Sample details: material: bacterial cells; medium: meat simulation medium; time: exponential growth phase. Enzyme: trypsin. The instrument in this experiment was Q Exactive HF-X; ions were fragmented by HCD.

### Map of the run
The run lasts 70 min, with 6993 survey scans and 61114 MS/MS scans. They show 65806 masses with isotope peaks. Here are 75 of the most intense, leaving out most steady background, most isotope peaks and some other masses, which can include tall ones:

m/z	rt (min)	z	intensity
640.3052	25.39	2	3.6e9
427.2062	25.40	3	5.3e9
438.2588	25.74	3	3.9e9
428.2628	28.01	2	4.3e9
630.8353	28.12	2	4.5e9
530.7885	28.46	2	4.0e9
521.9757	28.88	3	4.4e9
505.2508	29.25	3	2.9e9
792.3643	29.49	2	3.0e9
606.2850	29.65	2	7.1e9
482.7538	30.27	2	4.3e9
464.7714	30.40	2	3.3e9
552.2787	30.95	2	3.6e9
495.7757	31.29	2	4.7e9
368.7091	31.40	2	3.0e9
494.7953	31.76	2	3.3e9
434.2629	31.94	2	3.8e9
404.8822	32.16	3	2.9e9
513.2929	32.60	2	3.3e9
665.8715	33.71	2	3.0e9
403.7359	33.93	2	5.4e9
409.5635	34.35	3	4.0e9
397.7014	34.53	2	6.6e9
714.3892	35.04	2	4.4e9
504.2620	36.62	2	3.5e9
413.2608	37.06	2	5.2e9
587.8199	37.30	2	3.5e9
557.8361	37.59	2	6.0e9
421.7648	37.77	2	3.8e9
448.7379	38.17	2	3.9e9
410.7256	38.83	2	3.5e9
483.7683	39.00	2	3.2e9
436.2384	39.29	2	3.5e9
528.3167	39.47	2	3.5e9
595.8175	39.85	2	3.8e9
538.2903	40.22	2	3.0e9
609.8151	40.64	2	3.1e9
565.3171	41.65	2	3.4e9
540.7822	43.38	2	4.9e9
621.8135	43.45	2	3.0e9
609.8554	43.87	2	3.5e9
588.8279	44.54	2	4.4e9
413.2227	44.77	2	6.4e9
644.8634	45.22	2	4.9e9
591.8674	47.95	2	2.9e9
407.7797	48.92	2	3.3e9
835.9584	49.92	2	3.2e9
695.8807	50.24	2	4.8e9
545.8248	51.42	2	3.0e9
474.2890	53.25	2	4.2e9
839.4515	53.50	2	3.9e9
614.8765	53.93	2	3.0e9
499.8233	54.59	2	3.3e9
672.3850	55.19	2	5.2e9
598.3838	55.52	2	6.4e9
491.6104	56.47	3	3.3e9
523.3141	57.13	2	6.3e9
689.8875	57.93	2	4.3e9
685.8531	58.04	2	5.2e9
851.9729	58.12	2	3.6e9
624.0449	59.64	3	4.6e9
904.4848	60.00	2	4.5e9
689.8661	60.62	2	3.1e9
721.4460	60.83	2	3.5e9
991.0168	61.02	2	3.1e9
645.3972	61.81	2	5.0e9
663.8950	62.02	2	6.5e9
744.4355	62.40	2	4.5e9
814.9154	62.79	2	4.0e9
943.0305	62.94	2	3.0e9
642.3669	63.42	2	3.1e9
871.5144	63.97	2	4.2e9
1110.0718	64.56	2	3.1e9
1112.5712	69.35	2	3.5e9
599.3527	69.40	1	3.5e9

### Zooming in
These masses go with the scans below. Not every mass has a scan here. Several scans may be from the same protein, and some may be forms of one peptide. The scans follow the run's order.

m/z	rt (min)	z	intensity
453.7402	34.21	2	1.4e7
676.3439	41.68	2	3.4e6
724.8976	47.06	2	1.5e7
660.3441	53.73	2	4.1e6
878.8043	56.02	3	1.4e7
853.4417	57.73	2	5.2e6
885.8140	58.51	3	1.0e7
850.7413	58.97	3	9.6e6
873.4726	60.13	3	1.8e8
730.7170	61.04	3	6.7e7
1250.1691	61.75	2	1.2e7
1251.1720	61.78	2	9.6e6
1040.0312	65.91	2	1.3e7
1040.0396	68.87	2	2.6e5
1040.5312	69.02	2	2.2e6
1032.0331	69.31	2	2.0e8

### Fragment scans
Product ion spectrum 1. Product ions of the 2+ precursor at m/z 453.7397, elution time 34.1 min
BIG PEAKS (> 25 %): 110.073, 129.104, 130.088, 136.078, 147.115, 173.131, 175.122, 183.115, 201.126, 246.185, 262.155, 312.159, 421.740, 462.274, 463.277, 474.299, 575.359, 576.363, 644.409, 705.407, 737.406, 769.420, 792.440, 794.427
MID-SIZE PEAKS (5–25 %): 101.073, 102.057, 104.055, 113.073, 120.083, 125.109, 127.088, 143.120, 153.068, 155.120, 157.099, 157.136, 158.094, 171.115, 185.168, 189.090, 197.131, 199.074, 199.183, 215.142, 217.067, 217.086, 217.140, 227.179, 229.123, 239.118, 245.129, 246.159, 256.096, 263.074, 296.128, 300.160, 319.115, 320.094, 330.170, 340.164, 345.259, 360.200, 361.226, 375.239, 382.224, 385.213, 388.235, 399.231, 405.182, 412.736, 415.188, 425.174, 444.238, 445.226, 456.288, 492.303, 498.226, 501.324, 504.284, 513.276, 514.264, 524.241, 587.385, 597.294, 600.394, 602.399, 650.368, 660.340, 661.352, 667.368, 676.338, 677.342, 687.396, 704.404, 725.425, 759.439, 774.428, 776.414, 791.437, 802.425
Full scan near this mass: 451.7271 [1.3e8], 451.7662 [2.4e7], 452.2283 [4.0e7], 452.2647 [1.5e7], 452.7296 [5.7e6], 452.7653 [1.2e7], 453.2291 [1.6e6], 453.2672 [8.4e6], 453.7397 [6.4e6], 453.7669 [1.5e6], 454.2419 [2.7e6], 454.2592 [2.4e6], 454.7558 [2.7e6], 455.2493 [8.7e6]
Call: M(+15.99)DGIEVVK
Match confidence: 99%
Source protein: DNA-binding response regulator (CKN69_02340, A0A2R8A4P0)
Identified fragments:
mz,ion
102.057,Imm-E
104.055,Imm-M
129.104,y(1)-H2O
130.088,y(1)-NH3
147.115,y(1)
199.074,b(2)-CH4SO
246.185,y(2)
256.096,b(3)-CH4SO
263.074,b(2)
320.094,b(3)
345.259,y(3)
421.740,precursor-CH4SO 2+
445.226,precursor-NH3 2+
456.288,y(4)-H2O
474.299,y(4)
498.226,b(5)-CH4SO
587.385,y(5)
597.294,b(6)-CH4SO
644.409,y(6)
759.439,y(7)
Apparently also in the isolation window: LSEITVSR (2+), giving y(1) 175.122, b(2) 201.126, y(2) 262.155, b(3) 330.170, y(3) 361.226, y(4) 462.274, y(5) 575.359, y(6) 704.404, y(7) 791.437

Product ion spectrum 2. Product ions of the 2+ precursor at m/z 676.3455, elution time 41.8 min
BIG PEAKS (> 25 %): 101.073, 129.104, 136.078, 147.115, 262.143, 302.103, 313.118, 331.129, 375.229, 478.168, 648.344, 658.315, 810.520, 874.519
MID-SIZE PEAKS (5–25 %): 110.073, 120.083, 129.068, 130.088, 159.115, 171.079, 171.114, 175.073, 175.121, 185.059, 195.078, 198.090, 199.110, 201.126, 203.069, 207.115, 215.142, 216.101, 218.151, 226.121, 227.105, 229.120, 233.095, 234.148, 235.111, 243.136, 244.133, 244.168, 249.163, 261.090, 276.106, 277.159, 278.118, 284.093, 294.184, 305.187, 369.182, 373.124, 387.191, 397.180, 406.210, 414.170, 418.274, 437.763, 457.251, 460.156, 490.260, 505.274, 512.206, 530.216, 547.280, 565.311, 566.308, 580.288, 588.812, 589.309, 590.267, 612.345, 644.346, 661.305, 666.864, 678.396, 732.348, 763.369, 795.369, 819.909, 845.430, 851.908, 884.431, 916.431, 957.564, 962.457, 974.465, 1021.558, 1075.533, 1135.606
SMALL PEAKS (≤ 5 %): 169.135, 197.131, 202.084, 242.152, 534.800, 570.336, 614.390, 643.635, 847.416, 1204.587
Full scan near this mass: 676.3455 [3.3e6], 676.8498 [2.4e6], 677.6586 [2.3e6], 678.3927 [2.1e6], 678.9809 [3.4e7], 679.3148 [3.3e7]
Call: DSQM(+15.99)PVLM(+15.99)LSAK
Match confidence: 99%
Source protein: DNA-binding response regulator (CKN69_02340, A0A2R8A4P0)
Identified fragments:
mz,ion
101.073,Imm-Q
129.104,y(1)-H2O
130.088,y(1)-NH3
147.115,y(1)
175.073,a(2)
185.059,b(2)-H2O
201.126,y(2)-NH3
203.069,b(2)
218.151,y(2)
305.187,y(3)
313.118,b(3)-H2O
331.129,b(3)
414.170,b(4)-CH4SO
418.274,y(4)
437.763,y(8) 2+
457.251,internal M(+15.99)PVL
460.156,b(4)-H2O
478.168,b(4)
565.311,y(5)
566.308,y(10)-H2O 2+
570.336,internal PVLM(+15.99)L
644.346,precursor-CH4SO 2+
678.396,y(6)
810.520,y(8)-CH4SO
874.519,y(8)
957.564,y(9)-CH4SO
1021.558,y(9)

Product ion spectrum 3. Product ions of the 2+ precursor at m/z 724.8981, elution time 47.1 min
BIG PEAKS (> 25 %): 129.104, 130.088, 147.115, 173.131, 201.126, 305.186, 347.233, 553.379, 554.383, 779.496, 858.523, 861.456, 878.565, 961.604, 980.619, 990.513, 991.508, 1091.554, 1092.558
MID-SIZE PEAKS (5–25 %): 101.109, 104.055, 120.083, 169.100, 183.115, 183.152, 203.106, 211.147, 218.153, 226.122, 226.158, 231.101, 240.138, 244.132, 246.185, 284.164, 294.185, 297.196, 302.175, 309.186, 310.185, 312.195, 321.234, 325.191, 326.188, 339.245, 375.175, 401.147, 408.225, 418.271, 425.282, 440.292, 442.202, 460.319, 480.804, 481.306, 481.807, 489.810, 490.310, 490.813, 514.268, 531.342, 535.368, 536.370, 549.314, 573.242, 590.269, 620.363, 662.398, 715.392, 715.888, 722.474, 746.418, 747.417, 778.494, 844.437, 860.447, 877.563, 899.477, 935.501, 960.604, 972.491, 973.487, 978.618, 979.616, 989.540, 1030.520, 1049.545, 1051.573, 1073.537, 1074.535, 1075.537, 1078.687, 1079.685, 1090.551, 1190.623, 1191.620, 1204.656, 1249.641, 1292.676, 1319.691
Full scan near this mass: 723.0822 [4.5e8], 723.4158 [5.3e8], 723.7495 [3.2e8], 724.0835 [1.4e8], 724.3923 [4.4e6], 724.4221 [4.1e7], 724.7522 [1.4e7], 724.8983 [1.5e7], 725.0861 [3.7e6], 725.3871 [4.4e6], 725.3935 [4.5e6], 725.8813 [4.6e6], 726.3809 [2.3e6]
Call: KDSQMPVLMLSAK isolated at M+1
Match confidence: 99%
Source protein: DNA-binding response regulator (CKN69_02340, A0A2R8A4P0)
Identified fragments:
mz,ion
101.109,a(1)
104.055,Imm-M
129.104,y(1)-H2O
130.088,y(1)-NH3
147.115,y(1)
201.126,y(2)-NH3
218.153,y(2)
226.122,b(2)-H2O
244.132,b(2)
305.186,y(3)
418.271,y(4)
442.202,b(4)-NH3
549.314,y(5)
573.242,b(5)-NH3
590.269,b(5)
662.398,y(6)
715.392,precursor-H2O 2+
715.888,precursor-NH3 2+
858.523,y(8)
899.477,b(8)
1030.520,b(9)
1204.656,y(11)
1319.691,y(12)

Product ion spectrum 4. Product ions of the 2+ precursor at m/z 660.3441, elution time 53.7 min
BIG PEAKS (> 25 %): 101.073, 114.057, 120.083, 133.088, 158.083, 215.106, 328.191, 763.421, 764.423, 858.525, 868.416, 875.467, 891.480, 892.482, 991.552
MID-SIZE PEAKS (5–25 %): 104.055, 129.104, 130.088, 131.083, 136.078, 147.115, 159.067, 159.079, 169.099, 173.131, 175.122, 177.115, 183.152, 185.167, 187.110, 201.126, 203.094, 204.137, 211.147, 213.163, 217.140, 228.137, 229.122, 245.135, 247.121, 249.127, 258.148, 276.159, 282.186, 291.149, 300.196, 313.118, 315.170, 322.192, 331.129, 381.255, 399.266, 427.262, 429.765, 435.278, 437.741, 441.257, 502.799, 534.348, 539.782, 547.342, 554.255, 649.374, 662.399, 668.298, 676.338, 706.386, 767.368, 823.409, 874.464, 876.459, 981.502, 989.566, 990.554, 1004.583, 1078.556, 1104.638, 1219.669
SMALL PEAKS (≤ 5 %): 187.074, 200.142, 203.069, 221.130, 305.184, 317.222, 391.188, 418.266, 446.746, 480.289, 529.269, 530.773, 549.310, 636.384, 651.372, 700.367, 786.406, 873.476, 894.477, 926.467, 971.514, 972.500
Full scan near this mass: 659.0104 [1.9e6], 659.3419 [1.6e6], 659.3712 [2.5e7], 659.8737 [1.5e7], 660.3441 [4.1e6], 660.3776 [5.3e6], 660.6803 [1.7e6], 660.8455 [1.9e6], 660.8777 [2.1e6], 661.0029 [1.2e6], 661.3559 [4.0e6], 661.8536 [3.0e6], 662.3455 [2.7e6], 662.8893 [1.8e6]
Against scan 2, this peptide measures about 32.00 Da lighter. The peaks in common include that scan's b(2), b(3), y(1) and y(3). Shifted by that mass: scan 2's y(9) to 989.566.
Call: DSQMPVLMLSAK
Match confidence: 90%
Source protein: DNA-binding response regulator (CKN69_02340, A0A2R8A4P0)
Identified fragments:
mz,ion
101.073,Imm-Q
104.055,Imm-M
129.104,y(1)-H2O
130.088,y(1)-NH3
147.115,y(1)
200.142,y(2)-H2O
201.126,y(2)-NH3
203.069,b(2)
305.184,y(3)
313.118,b(3)-H2O
331.129,b(3)
429.765,y(8) 2+
549.310,y(5)
662.399,y(6)
858.525,y(8)
989.566,y(9)

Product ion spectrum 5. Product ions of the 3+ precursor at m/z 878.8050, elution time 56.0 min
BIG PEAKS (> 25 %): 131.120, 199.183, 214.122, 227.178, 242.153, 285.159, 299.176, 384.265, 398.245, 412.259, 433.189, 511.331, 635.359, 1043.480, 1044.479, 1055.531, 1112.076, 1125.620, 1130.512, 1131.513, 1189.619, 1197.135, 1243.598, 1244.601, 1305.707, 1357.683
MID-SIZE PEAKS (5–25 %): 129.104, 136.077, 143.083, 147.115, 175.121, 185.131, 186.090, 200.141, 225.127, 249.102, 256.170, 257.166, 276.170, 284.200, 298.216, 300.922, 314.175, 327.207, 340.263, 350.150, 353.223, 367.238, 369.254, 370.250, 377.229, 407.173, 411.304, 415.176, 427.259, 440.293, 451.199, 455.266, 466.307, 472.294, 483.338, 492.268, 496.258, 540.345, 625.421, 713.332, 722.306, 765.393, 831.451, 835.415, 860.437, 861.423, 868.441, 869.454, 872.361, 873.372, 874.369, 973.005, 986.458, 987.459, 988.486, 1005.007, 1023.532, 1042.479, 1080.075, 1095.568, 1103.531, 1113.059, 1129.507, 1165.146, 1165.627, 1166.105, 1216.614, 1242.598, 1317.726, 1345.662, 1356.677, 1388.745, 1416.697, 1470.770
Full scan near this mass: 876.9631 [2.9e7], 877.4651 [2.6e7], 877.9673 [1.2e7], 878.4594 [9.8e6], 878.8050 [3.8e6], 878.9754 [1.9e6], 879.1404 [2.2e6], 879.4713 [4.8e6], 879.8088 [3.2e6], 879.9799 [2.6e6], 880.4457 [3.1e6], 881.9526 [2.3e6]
Call: IQGLITGADDYVAKPFNPLEVM(+15.99)AR
Match confidence: 90%
Source protein: DNA-binding response regulator (CKN69_02340, A0A2R8A4P0)
Identified fragments:
mz,ion
136.077,Imm-Y
175.121,y(1)
225.127,b(2)-NH3
242.153,b(2)
284.200,internal GLI
299.176,b(3)
384.265,a(4)
412.259,b(4)
492.268,y(4)
831.451,y(7)
973.005,y(18)-CH4SO 2+
1005.007,y(18) 2+
1023.532,y(19)-CH4SO 2+
1055.531,y(19) 2+
1080.075,y(20)-CH4SO 2+
1112.076,y(20) 2+
1125.620,y(10)-CH4SO
1189.619,y(10)
1197.135,y(22) 2+
1317.726,y(11)
1388.745,y(12)

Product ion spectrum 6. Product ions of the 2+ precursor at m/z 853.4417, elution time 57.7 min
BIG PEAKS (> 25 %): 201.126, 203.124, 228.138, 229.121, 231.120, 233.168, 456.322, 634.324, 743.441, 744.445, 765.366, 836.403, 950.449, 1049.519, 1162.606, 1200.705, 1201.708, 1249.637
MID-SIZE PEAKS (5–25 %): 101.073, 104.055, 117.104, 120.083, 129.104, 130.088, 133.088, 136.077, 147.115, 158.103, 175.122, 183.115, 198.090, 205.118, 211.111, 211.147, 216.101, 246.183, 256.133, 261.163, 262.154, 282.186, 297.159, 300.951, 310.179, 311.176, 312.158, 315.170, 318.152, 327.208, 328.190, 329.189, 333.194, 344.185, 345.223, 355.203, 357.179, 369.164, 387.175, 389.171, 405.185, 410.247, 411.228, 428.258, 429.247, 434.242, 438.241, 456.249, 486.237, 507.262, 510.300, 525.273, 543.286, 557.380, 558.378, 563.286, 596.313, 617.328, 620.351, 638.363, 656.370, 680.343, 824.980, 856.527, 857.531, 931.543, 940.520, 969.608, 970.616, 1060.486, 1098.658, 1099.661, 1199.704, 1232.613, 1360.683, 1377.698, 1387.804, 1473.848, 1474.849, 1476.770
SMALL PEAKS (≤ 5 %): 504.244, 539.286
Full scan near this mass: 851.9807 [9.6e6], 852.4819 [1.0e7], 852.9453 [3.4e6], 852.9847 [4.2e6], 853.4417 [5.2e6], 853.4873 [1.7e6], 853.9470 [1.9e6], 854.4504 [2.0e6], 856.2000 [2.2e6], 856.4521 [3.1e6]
Call: EVVQSLVNAMAETASR isolated at M+1
Match confidence: 99%
Source protein: Aspartate--ammonia ligase (asnA, A0AAW8R766)
Identified fragments:
mz,ion
101.073,Imm-Q
104.055,Imm-M
175.122,y(1)
198.090,internal QS-H2O
201.126,a(2)
211.111,b(2)-H2O
216.101,internal QS
228.138,internal VQ
229.121,b(2)
262.154,y(2)
297.159,internal VQS-H2O
310.179,b(3)-H2O
311.176,internal QSL-H2O
315.170,internal VQS
327.208,internal VVQ
328.190,b(3)
329.189,internal QSL
333.194,y(3)
389.171,internal ETAS
428.258,a(4)
434.242,y(4)
438.241,b(4)-H2O
456.249,b(4)
525.273,b(5)-H2O
543.286,b(5)
563.286,y(5)
634.324,y(6)
638.363,b(6)-H2O
656.370,b(6)
680.343,y(13)-H2O 2+
765.366,y(7)
836.403,y(8)
940.520,b(9)
950.449,y(9)
1049.519,y(10)
1162.606,y(11)
1232.613,y(12)-NH3
1249.637,y(12)
1360.683,y(13)-NH3
1377.698,y(13)
1476.770,y(14)

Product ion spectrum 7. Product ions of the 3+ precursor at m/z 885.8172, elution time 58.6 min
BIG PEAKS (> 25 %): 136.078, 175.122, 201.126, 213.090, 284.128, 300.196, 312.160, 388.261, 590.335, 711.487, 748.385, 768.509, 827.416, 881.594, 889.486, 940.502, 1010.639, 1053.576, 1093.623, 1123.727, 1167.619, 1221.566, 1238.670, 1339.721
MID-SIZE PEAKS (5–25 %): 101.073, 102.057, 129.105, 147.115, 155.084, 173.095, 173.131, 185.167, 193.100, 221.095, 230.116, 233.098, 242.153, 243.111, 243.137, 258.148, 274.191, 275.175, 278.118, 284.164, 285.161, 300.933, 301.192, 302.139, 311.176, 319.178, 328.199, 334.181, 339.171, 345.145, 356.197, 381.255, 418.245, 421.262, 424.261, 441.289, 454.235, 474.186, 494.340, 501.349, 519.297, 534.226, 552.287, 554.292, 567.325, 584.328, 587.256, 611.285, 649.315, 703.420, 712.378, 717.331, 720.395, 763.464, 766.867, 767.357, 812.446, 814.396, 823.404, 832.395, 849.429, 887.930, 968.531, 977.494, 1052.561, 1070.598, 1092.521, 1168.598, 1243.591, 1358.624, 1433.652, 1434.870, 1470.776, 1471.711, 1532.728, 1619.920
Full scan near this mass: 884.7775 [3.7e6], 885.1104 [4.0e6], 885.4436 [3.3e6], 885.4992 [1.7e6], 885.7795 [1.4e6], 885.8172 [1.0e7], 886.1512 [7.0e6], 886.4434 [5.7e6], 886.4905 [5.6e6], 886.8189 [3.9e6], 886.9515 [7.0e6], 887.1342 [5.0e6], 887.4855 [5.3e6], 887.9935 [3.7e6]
Call: RSNYQVTQDEPDVLEIGPLIIQK
Match confidence: 99%
Source protein: DNA-binding response regulator (CKN69_02340, A0A2R8A4P0)
Identified fragments:
mz,ion
101.073,Imm-Q
102.057,Imm-E
129.105,y(1)-H2O
136.078,Imm-Y
147.115,y(1)
258.148,y(2)-NH3
275.175,y(2)
312.160,internal PDV
345.145,internal TQD
381.255,internal IGPL
388.261,y(3)
501.349,y(4)
554.292,internal PDVLE
611.285,b(10) 2+
649.315,b(5)
711.487,y(6)
717.331,b(12) 2+
748.385,b(6)
766.867,b(13) 2+
768.509,y(7)
814.396,b(14)-H2O 2+
823.404,b(14) 2+
849.429,b(7)
881.594,y(8)
887.930,b(15) 2+
977.494,b(8)
1010.639,y(9)
1092.521,b(9)
1123.727,y(10)
1221.566,b(10)
1433.652,b(12)
1434.870,y(13)
1532.728,b(13)
Apparently also in the isolation window: GYIQTLQHAMNDLNYGEIATVSGR (3+), giving y(1) 175.122, b(2) 221.095, y(3) 319.178, b(3) 334.181, y(4) 418.245, y(5) 519.297, y(6) 590.335, y(7) 703.420, y(9) 889.486

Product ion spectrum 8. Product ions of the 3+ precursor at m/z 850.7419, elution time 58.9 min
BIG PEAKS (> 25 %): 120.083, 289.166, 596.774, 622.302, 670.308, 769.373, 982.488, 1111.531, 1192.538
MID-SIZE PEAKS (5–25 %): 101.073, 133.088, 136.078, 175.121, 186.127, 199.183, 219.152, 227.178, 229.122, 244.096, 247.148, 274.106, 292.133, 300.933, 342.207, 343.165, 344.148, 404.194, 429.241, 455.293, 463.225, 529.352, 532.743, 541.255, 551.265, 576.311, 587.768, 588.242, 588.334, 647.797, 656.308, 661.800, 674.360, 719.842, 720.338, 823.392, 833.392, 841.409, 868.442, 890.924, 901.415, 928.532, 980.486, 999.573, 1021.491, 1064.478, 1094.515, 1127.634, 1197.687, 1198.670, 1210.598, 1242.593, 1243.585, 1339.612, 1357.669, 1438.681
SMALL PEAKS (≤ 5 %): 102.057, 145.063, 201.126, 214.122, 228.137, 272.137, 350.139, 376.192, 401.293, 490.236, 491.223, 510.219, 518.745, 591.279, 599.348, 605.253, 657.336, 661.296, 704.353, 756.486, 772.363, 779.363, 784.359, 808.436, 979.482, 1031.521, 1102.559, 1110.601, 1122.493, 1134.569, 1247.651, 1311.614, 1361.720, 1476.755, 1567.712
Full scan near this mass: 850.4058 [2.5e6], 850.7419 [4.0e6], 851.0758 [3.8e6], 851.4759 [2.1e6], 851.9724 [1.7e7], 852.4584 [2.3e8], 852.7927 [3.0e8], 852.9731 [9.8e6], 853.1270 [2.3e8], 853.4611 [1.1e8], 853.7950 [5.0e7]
Call: unassigned

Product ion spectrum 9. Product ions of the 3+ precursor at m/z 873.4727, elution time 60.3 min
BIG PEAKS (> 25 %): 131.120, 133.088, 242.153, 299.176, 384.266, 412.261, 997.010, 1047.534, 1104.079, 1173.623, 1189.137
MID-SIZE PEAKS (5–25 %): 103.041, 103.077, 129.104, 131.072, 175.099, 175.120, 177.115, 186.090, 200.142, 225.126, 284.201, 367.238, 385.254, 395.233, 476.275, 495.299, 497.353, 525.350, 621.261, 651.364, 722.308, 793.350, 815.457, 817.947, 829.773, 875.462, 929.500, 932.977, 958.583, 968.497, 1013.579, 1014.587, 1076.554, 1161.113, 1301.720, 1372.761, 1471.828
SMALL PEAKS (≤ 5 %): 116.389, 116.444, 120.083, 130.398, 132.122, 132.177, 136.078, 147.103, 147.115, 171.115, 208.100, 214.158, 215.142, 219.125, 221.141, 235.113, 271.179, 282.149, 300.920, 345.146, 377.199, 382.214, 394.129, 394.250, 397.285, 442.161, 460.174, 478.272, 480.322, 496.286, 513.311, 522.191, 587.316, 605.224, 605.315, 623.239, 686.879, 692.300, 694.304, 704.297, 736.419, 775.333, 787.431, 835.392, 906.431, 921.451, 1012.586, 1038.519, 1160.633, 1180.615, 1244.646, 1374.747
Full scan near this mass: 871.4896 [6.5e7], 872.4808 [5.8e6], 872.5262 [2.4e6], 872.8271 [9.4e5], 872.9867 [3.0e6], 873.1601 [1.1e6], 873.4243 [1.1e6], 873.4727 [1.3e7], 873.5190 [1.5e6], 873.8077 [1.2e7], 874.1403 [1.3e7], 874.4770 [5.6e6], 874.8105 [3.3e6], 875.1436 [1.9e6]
Relative to scan 5, the neutral mass is about 16.00 Da lighter. The peaks in common include scan 5's b(2), b(3), b(4) and y(1). Shifted by that mass: that scan's y(4) to 476.275, y(7) to 815.457, y(10) to 1173.623, y(11) to 1301.720, y(12) to 1372.761.
Call: IQGLITGADDYVAKPFNPLEVMAR
Match confidence: 99%
Source protein: DNA-binding response regulator (CKN69_02340, A0A2R8A4P0)
Identified fragments:
mz,ion
120.083,Imm-F
136.078,Imm-Y
171.115,internal GL
175.120,y(1)
186.090,internal QG
200.142,internal AK
214.158,a(2)
215.142,internal IT
225.126,b(2)-NH3
242.153,b(2)
271.179,a(3)
282.149,b(3)-NH3
284.201,internal GLI
299.176,b(3)
345.146,internal TGAD
377.199,y(3)
384.266,a(4)
394.129,internal DDY
394.250,b(4)-H2O
395.233,b(4)-NH3
412.261,b(4)
476.275,y(4)
497.353,a(5)
525.350,b(5)
587.316,y(10) 2+
605.315,y(5)
651.364,y(11) 2+
686.879,y(12) 2+
736.419,y(13) 2+
815.457,y(7)
817.947,y(14) 2+
875.462,y(15) 2+
929.500,y(8)
932.977,y(16) 2+
968.497,y(17) 2+
997.010,y(18) 2+
1038.519,y(19)-H2O 2+
1047.534,y(19) 2+
1104.079,y(20) 2+
1173.623,y(10)
1180.615,y(22)-NH3 2+
1189.137,y(22) 2+
1244.646,y(23)-NH3 2+
1301.720,y(11)
1372.761,y(12)
1471.828,y(13)

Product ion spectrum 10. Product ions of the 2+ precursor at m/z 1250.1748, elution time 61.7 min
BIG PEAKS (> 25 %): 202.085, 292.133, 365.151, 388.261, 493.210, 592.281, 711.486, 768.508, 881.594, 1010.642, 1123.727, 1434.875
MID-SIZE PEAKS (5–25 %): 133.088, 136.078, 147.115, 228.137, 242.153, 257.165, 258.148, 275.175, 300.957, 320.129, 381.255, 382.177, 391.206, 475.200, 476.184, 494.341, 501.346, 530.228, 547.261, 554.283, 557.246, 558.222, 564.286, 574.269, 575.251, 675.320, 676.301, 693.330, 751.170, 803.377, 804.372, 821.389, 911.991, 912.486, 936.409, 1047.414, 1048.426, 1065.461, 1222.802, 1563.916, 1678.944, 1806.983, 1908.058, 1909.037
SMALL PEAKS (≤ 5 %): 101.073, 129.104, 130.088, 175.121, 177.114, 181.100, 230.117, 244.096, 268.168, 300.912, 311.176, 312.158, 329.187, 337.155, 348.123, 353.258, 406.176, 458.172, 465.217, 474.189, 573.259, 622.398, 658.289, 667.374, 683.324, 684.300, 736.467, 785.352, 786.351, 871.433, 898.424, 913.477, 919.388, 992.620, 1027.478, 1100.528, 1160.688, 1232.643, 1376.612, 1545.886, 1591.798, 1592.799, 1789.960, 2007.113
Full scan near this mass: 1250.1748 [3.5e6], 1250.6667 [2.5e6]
Against scan 7, the neutral mass is about 156.09 Da lighter. Shared peaks include scan 7's y(3), y(4), y(6), y(7), y(8), y(9), y(10) and y(13). Shifted by that mass: that scan's b(5) to 493.210 (b(4) here), b(6) to 592.281 (b(5) here), b(7) to 693.330 (b(6) here), b(8) to 821.389 (b(7) here), b(10) to 1065.461 (b(9) here).
Call: SNYQVTQDEPDVLEIGPLIIQK
Match confidence: 99%
Source protein: DNA-binding response regulator (CKN69_02340, A0A2R8A4P0)
Identified fragments:
mz,ion
101.073,Imm-Q
129.104,y(1)-H2O
130.088,y(1)-NH3
136.078,Imm-Y
147.115,y(1)
202.085,b(2)
228.137,internal QV
230.117,internal TQ
242.153,internal IQ
244.096,internal QD
257.165,y(2)-H2O
258.148,y(2)-NH3
268.168,internal IGP
275.175,y(2)
292.133,internal YQ
311.176,internal QVT-H2O
312.158,internal PDV
329.187,internal QVT
337.155,a(3)
348.123,b(3)-NH3
365.151,b(3)
381.255,internal IGPL
388.261,y(3)
391.206,internal YQV
406.176,internal NYQ
465.217,a(4)
474.189,internal TQDE
475.200,b(4)-H2O
476.184,b(4)-NH3
493.210,b(4)
501.346,y(4)
564.286,a(5)
574.269,b(5)-H2O
575.251,b(5)-NH3
592.281,b(5)
667.374,internal PDVLEI
675.320,b(6)-H2O
676.301,b(6)-NH3
693.330,b(6)
711.486,y(6)
768.508,y(7)
803.377,b(7)-H2O
821.389,b(7)
881.594,y(8)
919.388,b(8)-NH3
992.620,y(9)-H2O
1010.642,y(9)
1048.426,b(9)-NH3
1065.461,b(9)
1123.727,y(10)
1222.802,y(11)
1376.612,b(12)
1434.875,y(13)
1563.916,y(14)
1678.944,y(15)
1908.058,y(17)
2007.113,y(18)

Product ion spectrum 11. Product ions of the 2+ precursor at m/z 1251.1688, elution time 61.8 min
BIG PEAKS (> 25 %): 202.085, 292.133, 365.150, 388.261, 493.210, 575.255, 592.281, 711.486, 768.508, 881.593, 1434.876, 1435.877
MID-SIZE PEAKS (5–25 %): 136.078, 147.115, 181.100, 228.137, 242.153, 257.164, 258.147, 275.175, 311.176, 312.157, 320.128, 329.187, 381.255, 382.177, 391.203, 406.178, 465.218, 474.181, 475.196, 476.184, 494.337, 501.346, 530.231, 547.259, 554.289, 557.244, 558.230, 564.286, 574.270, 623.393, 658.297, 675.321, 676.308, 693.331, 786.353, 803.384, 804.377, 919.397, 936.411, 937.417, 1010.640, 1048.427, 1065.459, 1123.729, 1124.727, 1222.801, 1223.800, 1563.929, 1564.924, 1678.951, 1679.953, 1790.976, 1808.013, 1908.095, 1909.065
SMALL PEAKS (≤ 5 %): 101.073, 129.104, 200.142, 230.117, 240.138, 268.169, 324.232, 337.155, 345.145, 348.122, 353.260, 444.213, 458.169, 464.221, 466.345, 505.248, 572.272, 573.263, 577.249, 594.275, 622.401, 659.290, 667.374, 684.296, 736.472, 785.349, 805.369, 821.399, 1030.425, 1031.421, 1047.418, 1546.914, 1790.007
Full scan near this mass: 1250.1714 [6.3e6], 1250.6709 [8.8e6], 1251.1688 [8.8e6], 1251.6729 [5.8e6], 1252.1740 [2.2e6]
Call: SNYQVTQDEPDVLEIGPLIIQK isolated at M+2
Match confidence: 80%
Next best: SNYQVTQ(+0.98)DEPDVLEIGPLIIQK isolated at M+1 15%
Source protein: DNA-binding response regulator (CKN69_02340, A0A2R8A4P0)
Identified fragments, taking the likeliest candidate:
mz,ion
101.073,Imm-Q
129.104,y(1)-H2O
136.078,Imm-Y
147.115,y(1)
200.142,internal QV-CO
202.085,b(2)
228.137,internal QV
230.117,internal TQ
242.153,internal IQ
257.164,y(2)-H2O
258.147,y(2)-NH3
268.169,internal IGP
275.175,y(2)
292.133,internal YQ
311.176,internal QVT-H2O
312.157,internal PDV
324.232,internal PLI
329.187,internal QVT
337.155,a(3)
345.145,internal TQD
348.122,b(3)-NH3
365.150,b(3)
381.255,internal IGPL
388.261,y(3)
391.203,internal YQV
406.178,internal NYQ
444.213,internal VTQD
465.218,a(4)
475.196,b(4)-H2O
476.184,b(4)-NH3
493.210,b(4)
501.346,y(4)
505.248,internal NYQV
554.289,internal PDVLE
564.286,a(5)
574.270,b(5)-H2O
575.255,b(5)-NH3
592.281,b(5)
667.374,internal PDVLEI
675.321,b(6)-H2O
676.308,b(6)-NH3
693.331,b(6)
711.486,y(6)
768.508,y(7)
803.384,b(7)-H2O
881.593,y(8)
919.397,b(8)-NH3
936.411,b(8)
937.417,b(8) isotope
1010.640,y(9)
1048.427,b(9)-NH3
1065.459,b(9)
1123.729,y(10)
1124.727,y(10) isotope
1222.801,y(11)
1223.800,y(11) isotope
1434.876,y(13)
1435.877,y(13) isotope
1563.929,y(14)
1564.924,y(14) isotope
1678.951,y(15)
1679.953,y(15) isotope

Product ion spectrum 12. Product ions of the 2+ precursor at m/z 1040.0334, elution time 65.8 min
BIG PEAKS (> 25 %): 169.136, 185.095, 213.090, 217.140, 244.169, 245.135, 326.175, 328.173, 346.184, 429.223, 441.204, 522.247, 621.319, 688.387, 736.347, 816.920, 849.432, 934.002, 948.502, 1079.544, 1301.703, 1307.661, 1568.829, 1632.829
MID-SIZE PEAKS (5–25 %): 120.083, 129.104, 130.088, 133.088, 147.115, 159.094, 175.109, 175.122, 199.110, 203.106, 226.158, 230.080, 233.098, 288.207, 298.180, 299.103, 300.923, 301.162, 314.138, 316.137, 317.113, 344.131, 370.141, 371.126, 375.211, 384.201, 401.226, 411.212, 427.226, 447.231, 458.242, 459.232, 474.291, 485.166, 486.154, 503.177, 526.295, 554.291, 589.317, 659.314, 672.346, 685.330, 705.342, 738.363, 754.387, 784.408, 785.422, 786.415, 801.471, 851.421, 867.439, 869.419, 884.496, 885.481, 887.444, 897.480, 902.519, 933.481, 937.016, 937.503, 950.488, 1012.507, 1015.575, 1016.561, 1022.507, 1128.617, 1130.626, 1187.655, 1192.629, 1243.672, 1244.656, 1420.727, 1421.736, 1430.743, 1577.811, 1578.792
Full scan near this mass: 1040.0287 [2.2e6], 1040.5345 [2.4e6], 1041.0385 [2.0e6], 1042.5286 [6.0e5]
Call: IMTTPDIDLMVLDVM(+15.99)MPK
Match confidence: 98%
Source protein: DNA-binding response regulator (CKN69_02340, A0A2R8A4P0)
Identified fragments:
mz,ion
129.104,y(1)-H2O
130.088,y(1)-NH3
147.115,y(1)
175.109,internal TT-CO
185.095,internal PD-CO
199.110,internal TP
203.106,internal TT
213.090,internal PD
217.140,a(2)
226.158,y(2)-H2O
233.098,internal MT
244.169,y(2)
245.135,b(2)
314.138,internal TPD
326.175,internal PDI
328.173,b(3)-H2O
346.184,b(3)
375.211,y(3)
427.226,internal TPDI
429.223,b(4)-H2O
441.204,internal PDID
447.231,b(4)
459.232,internal DLMV
522.247,y(4)
554.291,internal PDIDL
621.319,y(5)
659.314,b(6)
672.346,y(6)-CH4SO
685.330,internal PDIDLM
736.347,y(6)
754.387,b(7)-H2O
816.920,y(14) 2+
849.432,y(7)
867.439,y(15) 2+
869.419,b(8)-H2O
948.502,y(8)
1079.544,y(9)
1192.629,y(10)
1307.661,y(11)
1568.829,y(14)-CH4SO
1632.829,y(14)

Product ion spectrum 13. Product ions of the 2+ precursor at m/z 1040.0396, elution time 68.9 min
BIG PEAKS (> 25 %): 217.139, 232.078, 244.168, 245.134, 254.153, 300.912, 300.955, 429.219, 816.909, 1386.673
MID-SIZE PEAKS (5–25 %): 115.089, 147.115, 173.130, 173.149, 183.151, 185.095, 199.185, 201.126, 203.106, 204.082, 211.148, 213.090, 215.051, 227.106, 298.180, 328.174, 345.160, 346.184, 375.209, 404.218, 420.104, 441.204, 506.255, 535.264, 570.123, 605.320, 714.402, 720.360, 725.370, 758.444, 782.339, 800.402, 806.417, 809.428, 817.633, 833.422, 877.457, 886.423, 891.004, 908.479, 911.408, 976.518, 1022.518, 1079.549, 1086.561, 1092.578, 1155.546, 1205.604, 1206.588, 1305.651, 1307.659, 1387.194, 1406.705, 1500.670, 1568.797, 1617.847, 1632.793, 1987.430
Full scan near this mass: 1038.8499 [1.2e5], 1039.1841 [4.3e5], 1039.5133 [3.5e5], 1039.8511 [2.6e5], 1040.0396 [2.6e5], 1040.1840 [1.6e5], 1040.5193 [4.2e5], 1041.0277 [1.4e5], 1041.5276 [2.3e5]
The same precursor as scan 12, but 3 min later. A modification may sit on another residue here, which would move the fragments between the two sites. The peaks in common include scan 12's b(3), y(1), y(2), y(3), y(9), y(11), y(14) and y(14) 2+.
Call: IMTTPDIDLM(+15.99)VLDVMMPK
Match confidence: 90%
Source protein: DNA-binding response regulator (CKN69_02340, A0A2R8A4P0)
Identified fragments:
mz,ion
147.115,y(1)
217.139,a(2)
244.168,y(2)
245.134,b(2)
328.174,b(3)-H2O
346.184,b(3)
375.209,y(3)
429.219,b(4)-H2O
441.204,internal PDID
506.255,y(4)
605.320,y(5)
720.360,y(6)
816.909,y(14) 2+
833.422,y(7)
1079.549,y(9)
1307.659,y(11)
1632.793,y(14)

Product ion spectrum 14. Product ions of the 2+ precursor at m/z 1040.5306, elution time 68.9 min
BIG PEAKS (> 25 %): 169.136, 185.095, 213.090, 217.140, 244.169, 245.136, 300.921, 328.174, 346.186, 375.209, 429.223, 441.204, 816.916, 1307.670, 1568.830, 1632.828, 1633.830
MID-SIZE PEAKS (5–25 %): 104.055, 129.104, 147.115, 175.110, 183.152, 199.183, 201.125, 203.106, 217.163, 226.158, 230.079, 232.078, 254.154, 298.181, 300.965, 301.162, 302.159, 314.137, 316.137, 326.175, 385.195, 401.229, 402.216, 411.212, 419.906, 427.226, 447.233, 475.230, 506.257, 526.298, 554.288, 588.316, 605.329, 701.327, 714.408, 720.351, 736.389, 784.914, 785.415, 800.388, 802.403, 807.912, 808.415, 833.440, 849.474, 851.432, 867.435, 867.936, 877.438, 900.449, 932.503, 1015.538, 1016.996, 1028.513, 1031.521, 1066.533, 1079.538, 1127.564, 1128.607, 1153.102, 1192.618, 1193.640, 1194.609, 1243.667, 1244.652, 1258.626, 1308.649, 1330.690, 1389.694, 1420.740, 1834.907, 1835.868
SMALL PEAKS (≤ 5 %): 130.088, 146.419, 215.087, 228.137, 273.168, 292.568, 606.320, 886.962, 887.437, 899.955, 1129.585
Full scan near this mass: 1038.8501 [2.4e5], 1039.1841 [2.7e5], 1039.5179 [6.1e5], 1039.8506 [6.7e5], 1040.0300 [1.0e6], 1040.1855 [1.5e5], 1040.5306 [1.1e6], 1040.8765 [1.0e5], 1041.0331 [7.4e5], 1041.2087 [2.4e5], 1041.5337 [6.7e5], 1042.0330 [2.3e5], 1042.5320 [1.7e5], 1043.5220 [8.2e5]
Call: IMTTPDIDLM(+15.99)VLDVMMPK isolated at M+1
Match confidence: 99%
Source protein: DNA-binding response regulator (CKN69_02340, A0A2R8A4P0)
Identified fragments:
mz,ion
104.055,Imm-M
129.104,y(1)-H2O
130.088,y(1)-NH3
147.115,y(1)
175.110,internal TT-CO
185.095,internal PD-CO
203.106,internal TT
213.090,internal PD
217.140,a(2)
226.158,y(2)-H2O
244.169,y(2)
245.136,b(2)
314.137,internal TPD
326.175,internal PDI
328.174,b(3)-H2O
346.186,b(3)
375.209,y(3)
427.226,internal TPDI
429.223,b(4)-H2O
441.204,internal PDID
447.233,b(4)
475.230,internal DLM(+15.99)V
506.257,y(4)
554.288,internal PDIDL
605.329,y(5)
701.327,internal PDIDLM(+15.99)
720.351,y(6)
784.914,y(14)-CH4SO 2+
785.415,y(14)-CH4SO 2+ isotope
807.912,y(14)-H2O 2+
808.415,y(14)-NH3 2+
816.916,y(14) 2+
833.440,y(7)
867.435,y(15) 2+
867.936,y(15) 2+ isotope
887.437,b(8)
932.503,y(8)
1015.538,y(9)-CH4SO
1031.521,precursor-NH3 2+
1079.538,y(9)
1192.618,y(10)
1307.670,y(11)
1420.740,y(12)
1568.830,y(14)-CH4SO
1632.828,y(14)
1633.830,y(14) isotope
1834.907,y(16)
1835.868,b(16)

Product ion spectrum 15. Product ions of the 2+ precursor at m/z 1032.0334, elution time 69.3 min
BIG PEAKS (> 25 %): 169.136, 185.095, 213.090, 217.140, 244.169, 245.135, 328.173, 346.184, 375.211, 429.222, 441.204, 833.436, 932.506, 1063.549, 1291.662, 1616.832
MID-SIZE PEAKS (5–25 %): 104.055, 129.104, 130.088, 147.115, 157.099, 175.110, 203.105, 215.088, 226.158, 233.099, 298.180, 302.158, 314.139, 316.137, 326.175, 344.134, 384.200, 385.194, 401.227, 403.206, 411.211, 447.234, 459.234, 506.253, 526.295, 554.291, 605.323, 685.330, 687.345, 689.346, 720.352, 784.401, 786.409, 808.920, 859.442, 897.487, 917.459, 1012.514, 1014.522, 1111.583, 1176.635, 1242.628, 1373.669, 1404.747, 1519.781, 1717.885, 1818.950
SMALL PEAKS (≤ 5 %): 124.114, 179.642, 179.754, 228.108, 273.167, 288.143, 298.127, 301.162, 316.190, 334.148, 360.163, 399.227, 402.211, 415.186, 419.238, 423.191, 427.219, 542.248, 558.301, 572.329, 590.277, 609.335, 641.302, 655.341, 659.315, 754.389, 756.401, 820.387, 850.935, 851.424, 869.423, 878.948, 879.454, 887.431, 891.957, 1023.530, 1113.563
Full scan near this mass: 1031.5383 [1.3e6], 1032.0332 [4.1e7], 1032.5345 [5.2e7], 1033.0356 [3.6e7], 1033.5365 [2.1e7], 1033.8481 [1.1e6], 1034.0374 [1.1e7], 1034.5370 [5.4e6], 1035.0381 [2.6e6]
Relative to scan 12, this peptide measures about 16.00 Da lighter. The peaks in common include that scan's b(2), b(3), b(4), b(6), y(1), y(2) and y(3). Moved by the same mass: that scan's y(4) to 506.253, y(5) to 605.323, y(6) to 720.352, y(7) to 833.436, y(8) to 932.506.
Call: IMTTPDIDLMVLDVMMPK
Match confidence: 99%
Source protein: DNA-binding response regulator (CKN69_02340, A0A2R8A4P0)
Identified fragments:
mz,ion
104.055,Imm-M
129.104,y(1)-H2O
130.088,y(1)-NH3
147.115,y(1)
175.110,internal TT-CO
185.095,internal PD-CO
203.105,internal TT
213.090,internal PD
215.088,internal MT-H2O
217.140,a(2)
226.158,y(2)-H2O
233.099,internal MT
244.169,y(2)
245.135,b(2)
314.139,internal TPD
316.137,internal MTT-H2O
326.175,internal PDI
328.173,b(3)-H2O
334.148,internal MTT
346.184,b(3)
360.163,internal DLM
375.211,y(3)
415.186,internal TTPD
419.238,a(4)
429.222,b(4)-H2O
441.204,internal PDID
447.234,b(4)
459.234,internal DLMV
506.253,y(4)
554.291,internal PDIDL
605.323,y(5)
641.302,b(6)-H2O
659.315,b(6)
685.330,internal PDIDLM
720.352,y(6)
754.389,b(7)-H2O
808.920,y(14) 2+
833.436,y(7)
850.935,y(15)-NH3 2+
859.442,y(15) 2+
869.423,b(8)-H2O
887.431,b(8)
932.506,y(8)
1063.549,y(9)
1176.635,y(10)
1291.662,y(11)
1404.747,y(12)
1519.781,y(13)
1616.832,y(14)
1717.885,y(15)

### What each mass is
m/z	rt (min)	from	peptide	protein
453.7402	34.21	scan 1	M(+15.99)DGIEVVK	DNA-binding response regulator (A0A2R8A4P0)
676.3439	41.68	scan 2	DSQM(+15.99)PVLM(+15.99)LSAK	DNA-binding response regulator (A0A2R8A4P0)
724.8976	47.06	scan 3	KDSQMPVLMLSAK isolated at M+1	DNA-binding response regulator (A0A2R8A4P0)
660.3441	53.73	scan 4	DSQMPVLMLSAK	DNA-binding response regulator (A0A2R8A4P0)
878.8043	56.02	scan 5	IQGLITGADDYVAKPFNPLEVM(+15.99)AR	DNA-binding response regulator (A0A2R8A4P0)
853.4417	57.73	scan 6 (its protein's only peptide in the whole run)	EVVQSLVNAMAETASR isolated at M+1	asnA (rests on one peptide)
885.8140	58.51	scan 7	RSNYQVTQDEPDVLEIGPLIIQK	DNA-binding response regulator (A0A2R8A4P0)
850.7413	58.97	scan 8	no label	-
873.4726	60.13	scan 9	IQGLITGADDYVAKPFNPLEVMAR	DNA-binding response regulator (A0A2R8A4P0)
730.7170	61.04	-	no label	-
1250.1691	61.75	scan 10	SNYQVTQDEPDVLEIGPLIIQK	DNA-binding response regulator (A0A2R8A4P0)
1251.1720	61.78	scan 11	SNYQVTQDEPDVLEIGPLIIQK isolated at M+2 (uncertain)	DNA-binding response regulator (A0A2R8A4P0)
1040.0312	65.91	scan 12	IMTTPDIDLMVLDVM(+15.99)MPK	DNA-binding response regulator (A0A2R8A4P0)
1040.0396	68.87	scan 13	IMTTPDIDLM(+15.99)VLDVMMPK	DNA-binding response regulator (A0A2R8A4P0)
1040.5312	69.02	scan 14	IMTTPDIDLM(+15.99)VLDVMMPK isolated at M+1	DNA-binding response regulator (A0A2R8A4P0)
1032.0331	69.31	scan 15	IMTTPDIDLMVLDVMMPK	DNA-binding response regulator (A0A2R8A4P0)

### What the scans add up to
- Scans 1, 2, 3, 4, 5, 7, 9, 10, 11, 12, 13, 14 and 15: 7 peptides of DNA-binding response regulator (CKN69_02340, A0A2R8A4P0). These scans cover residues 40-65, 69-81, 88-111 and 118-140 of its 229 residues.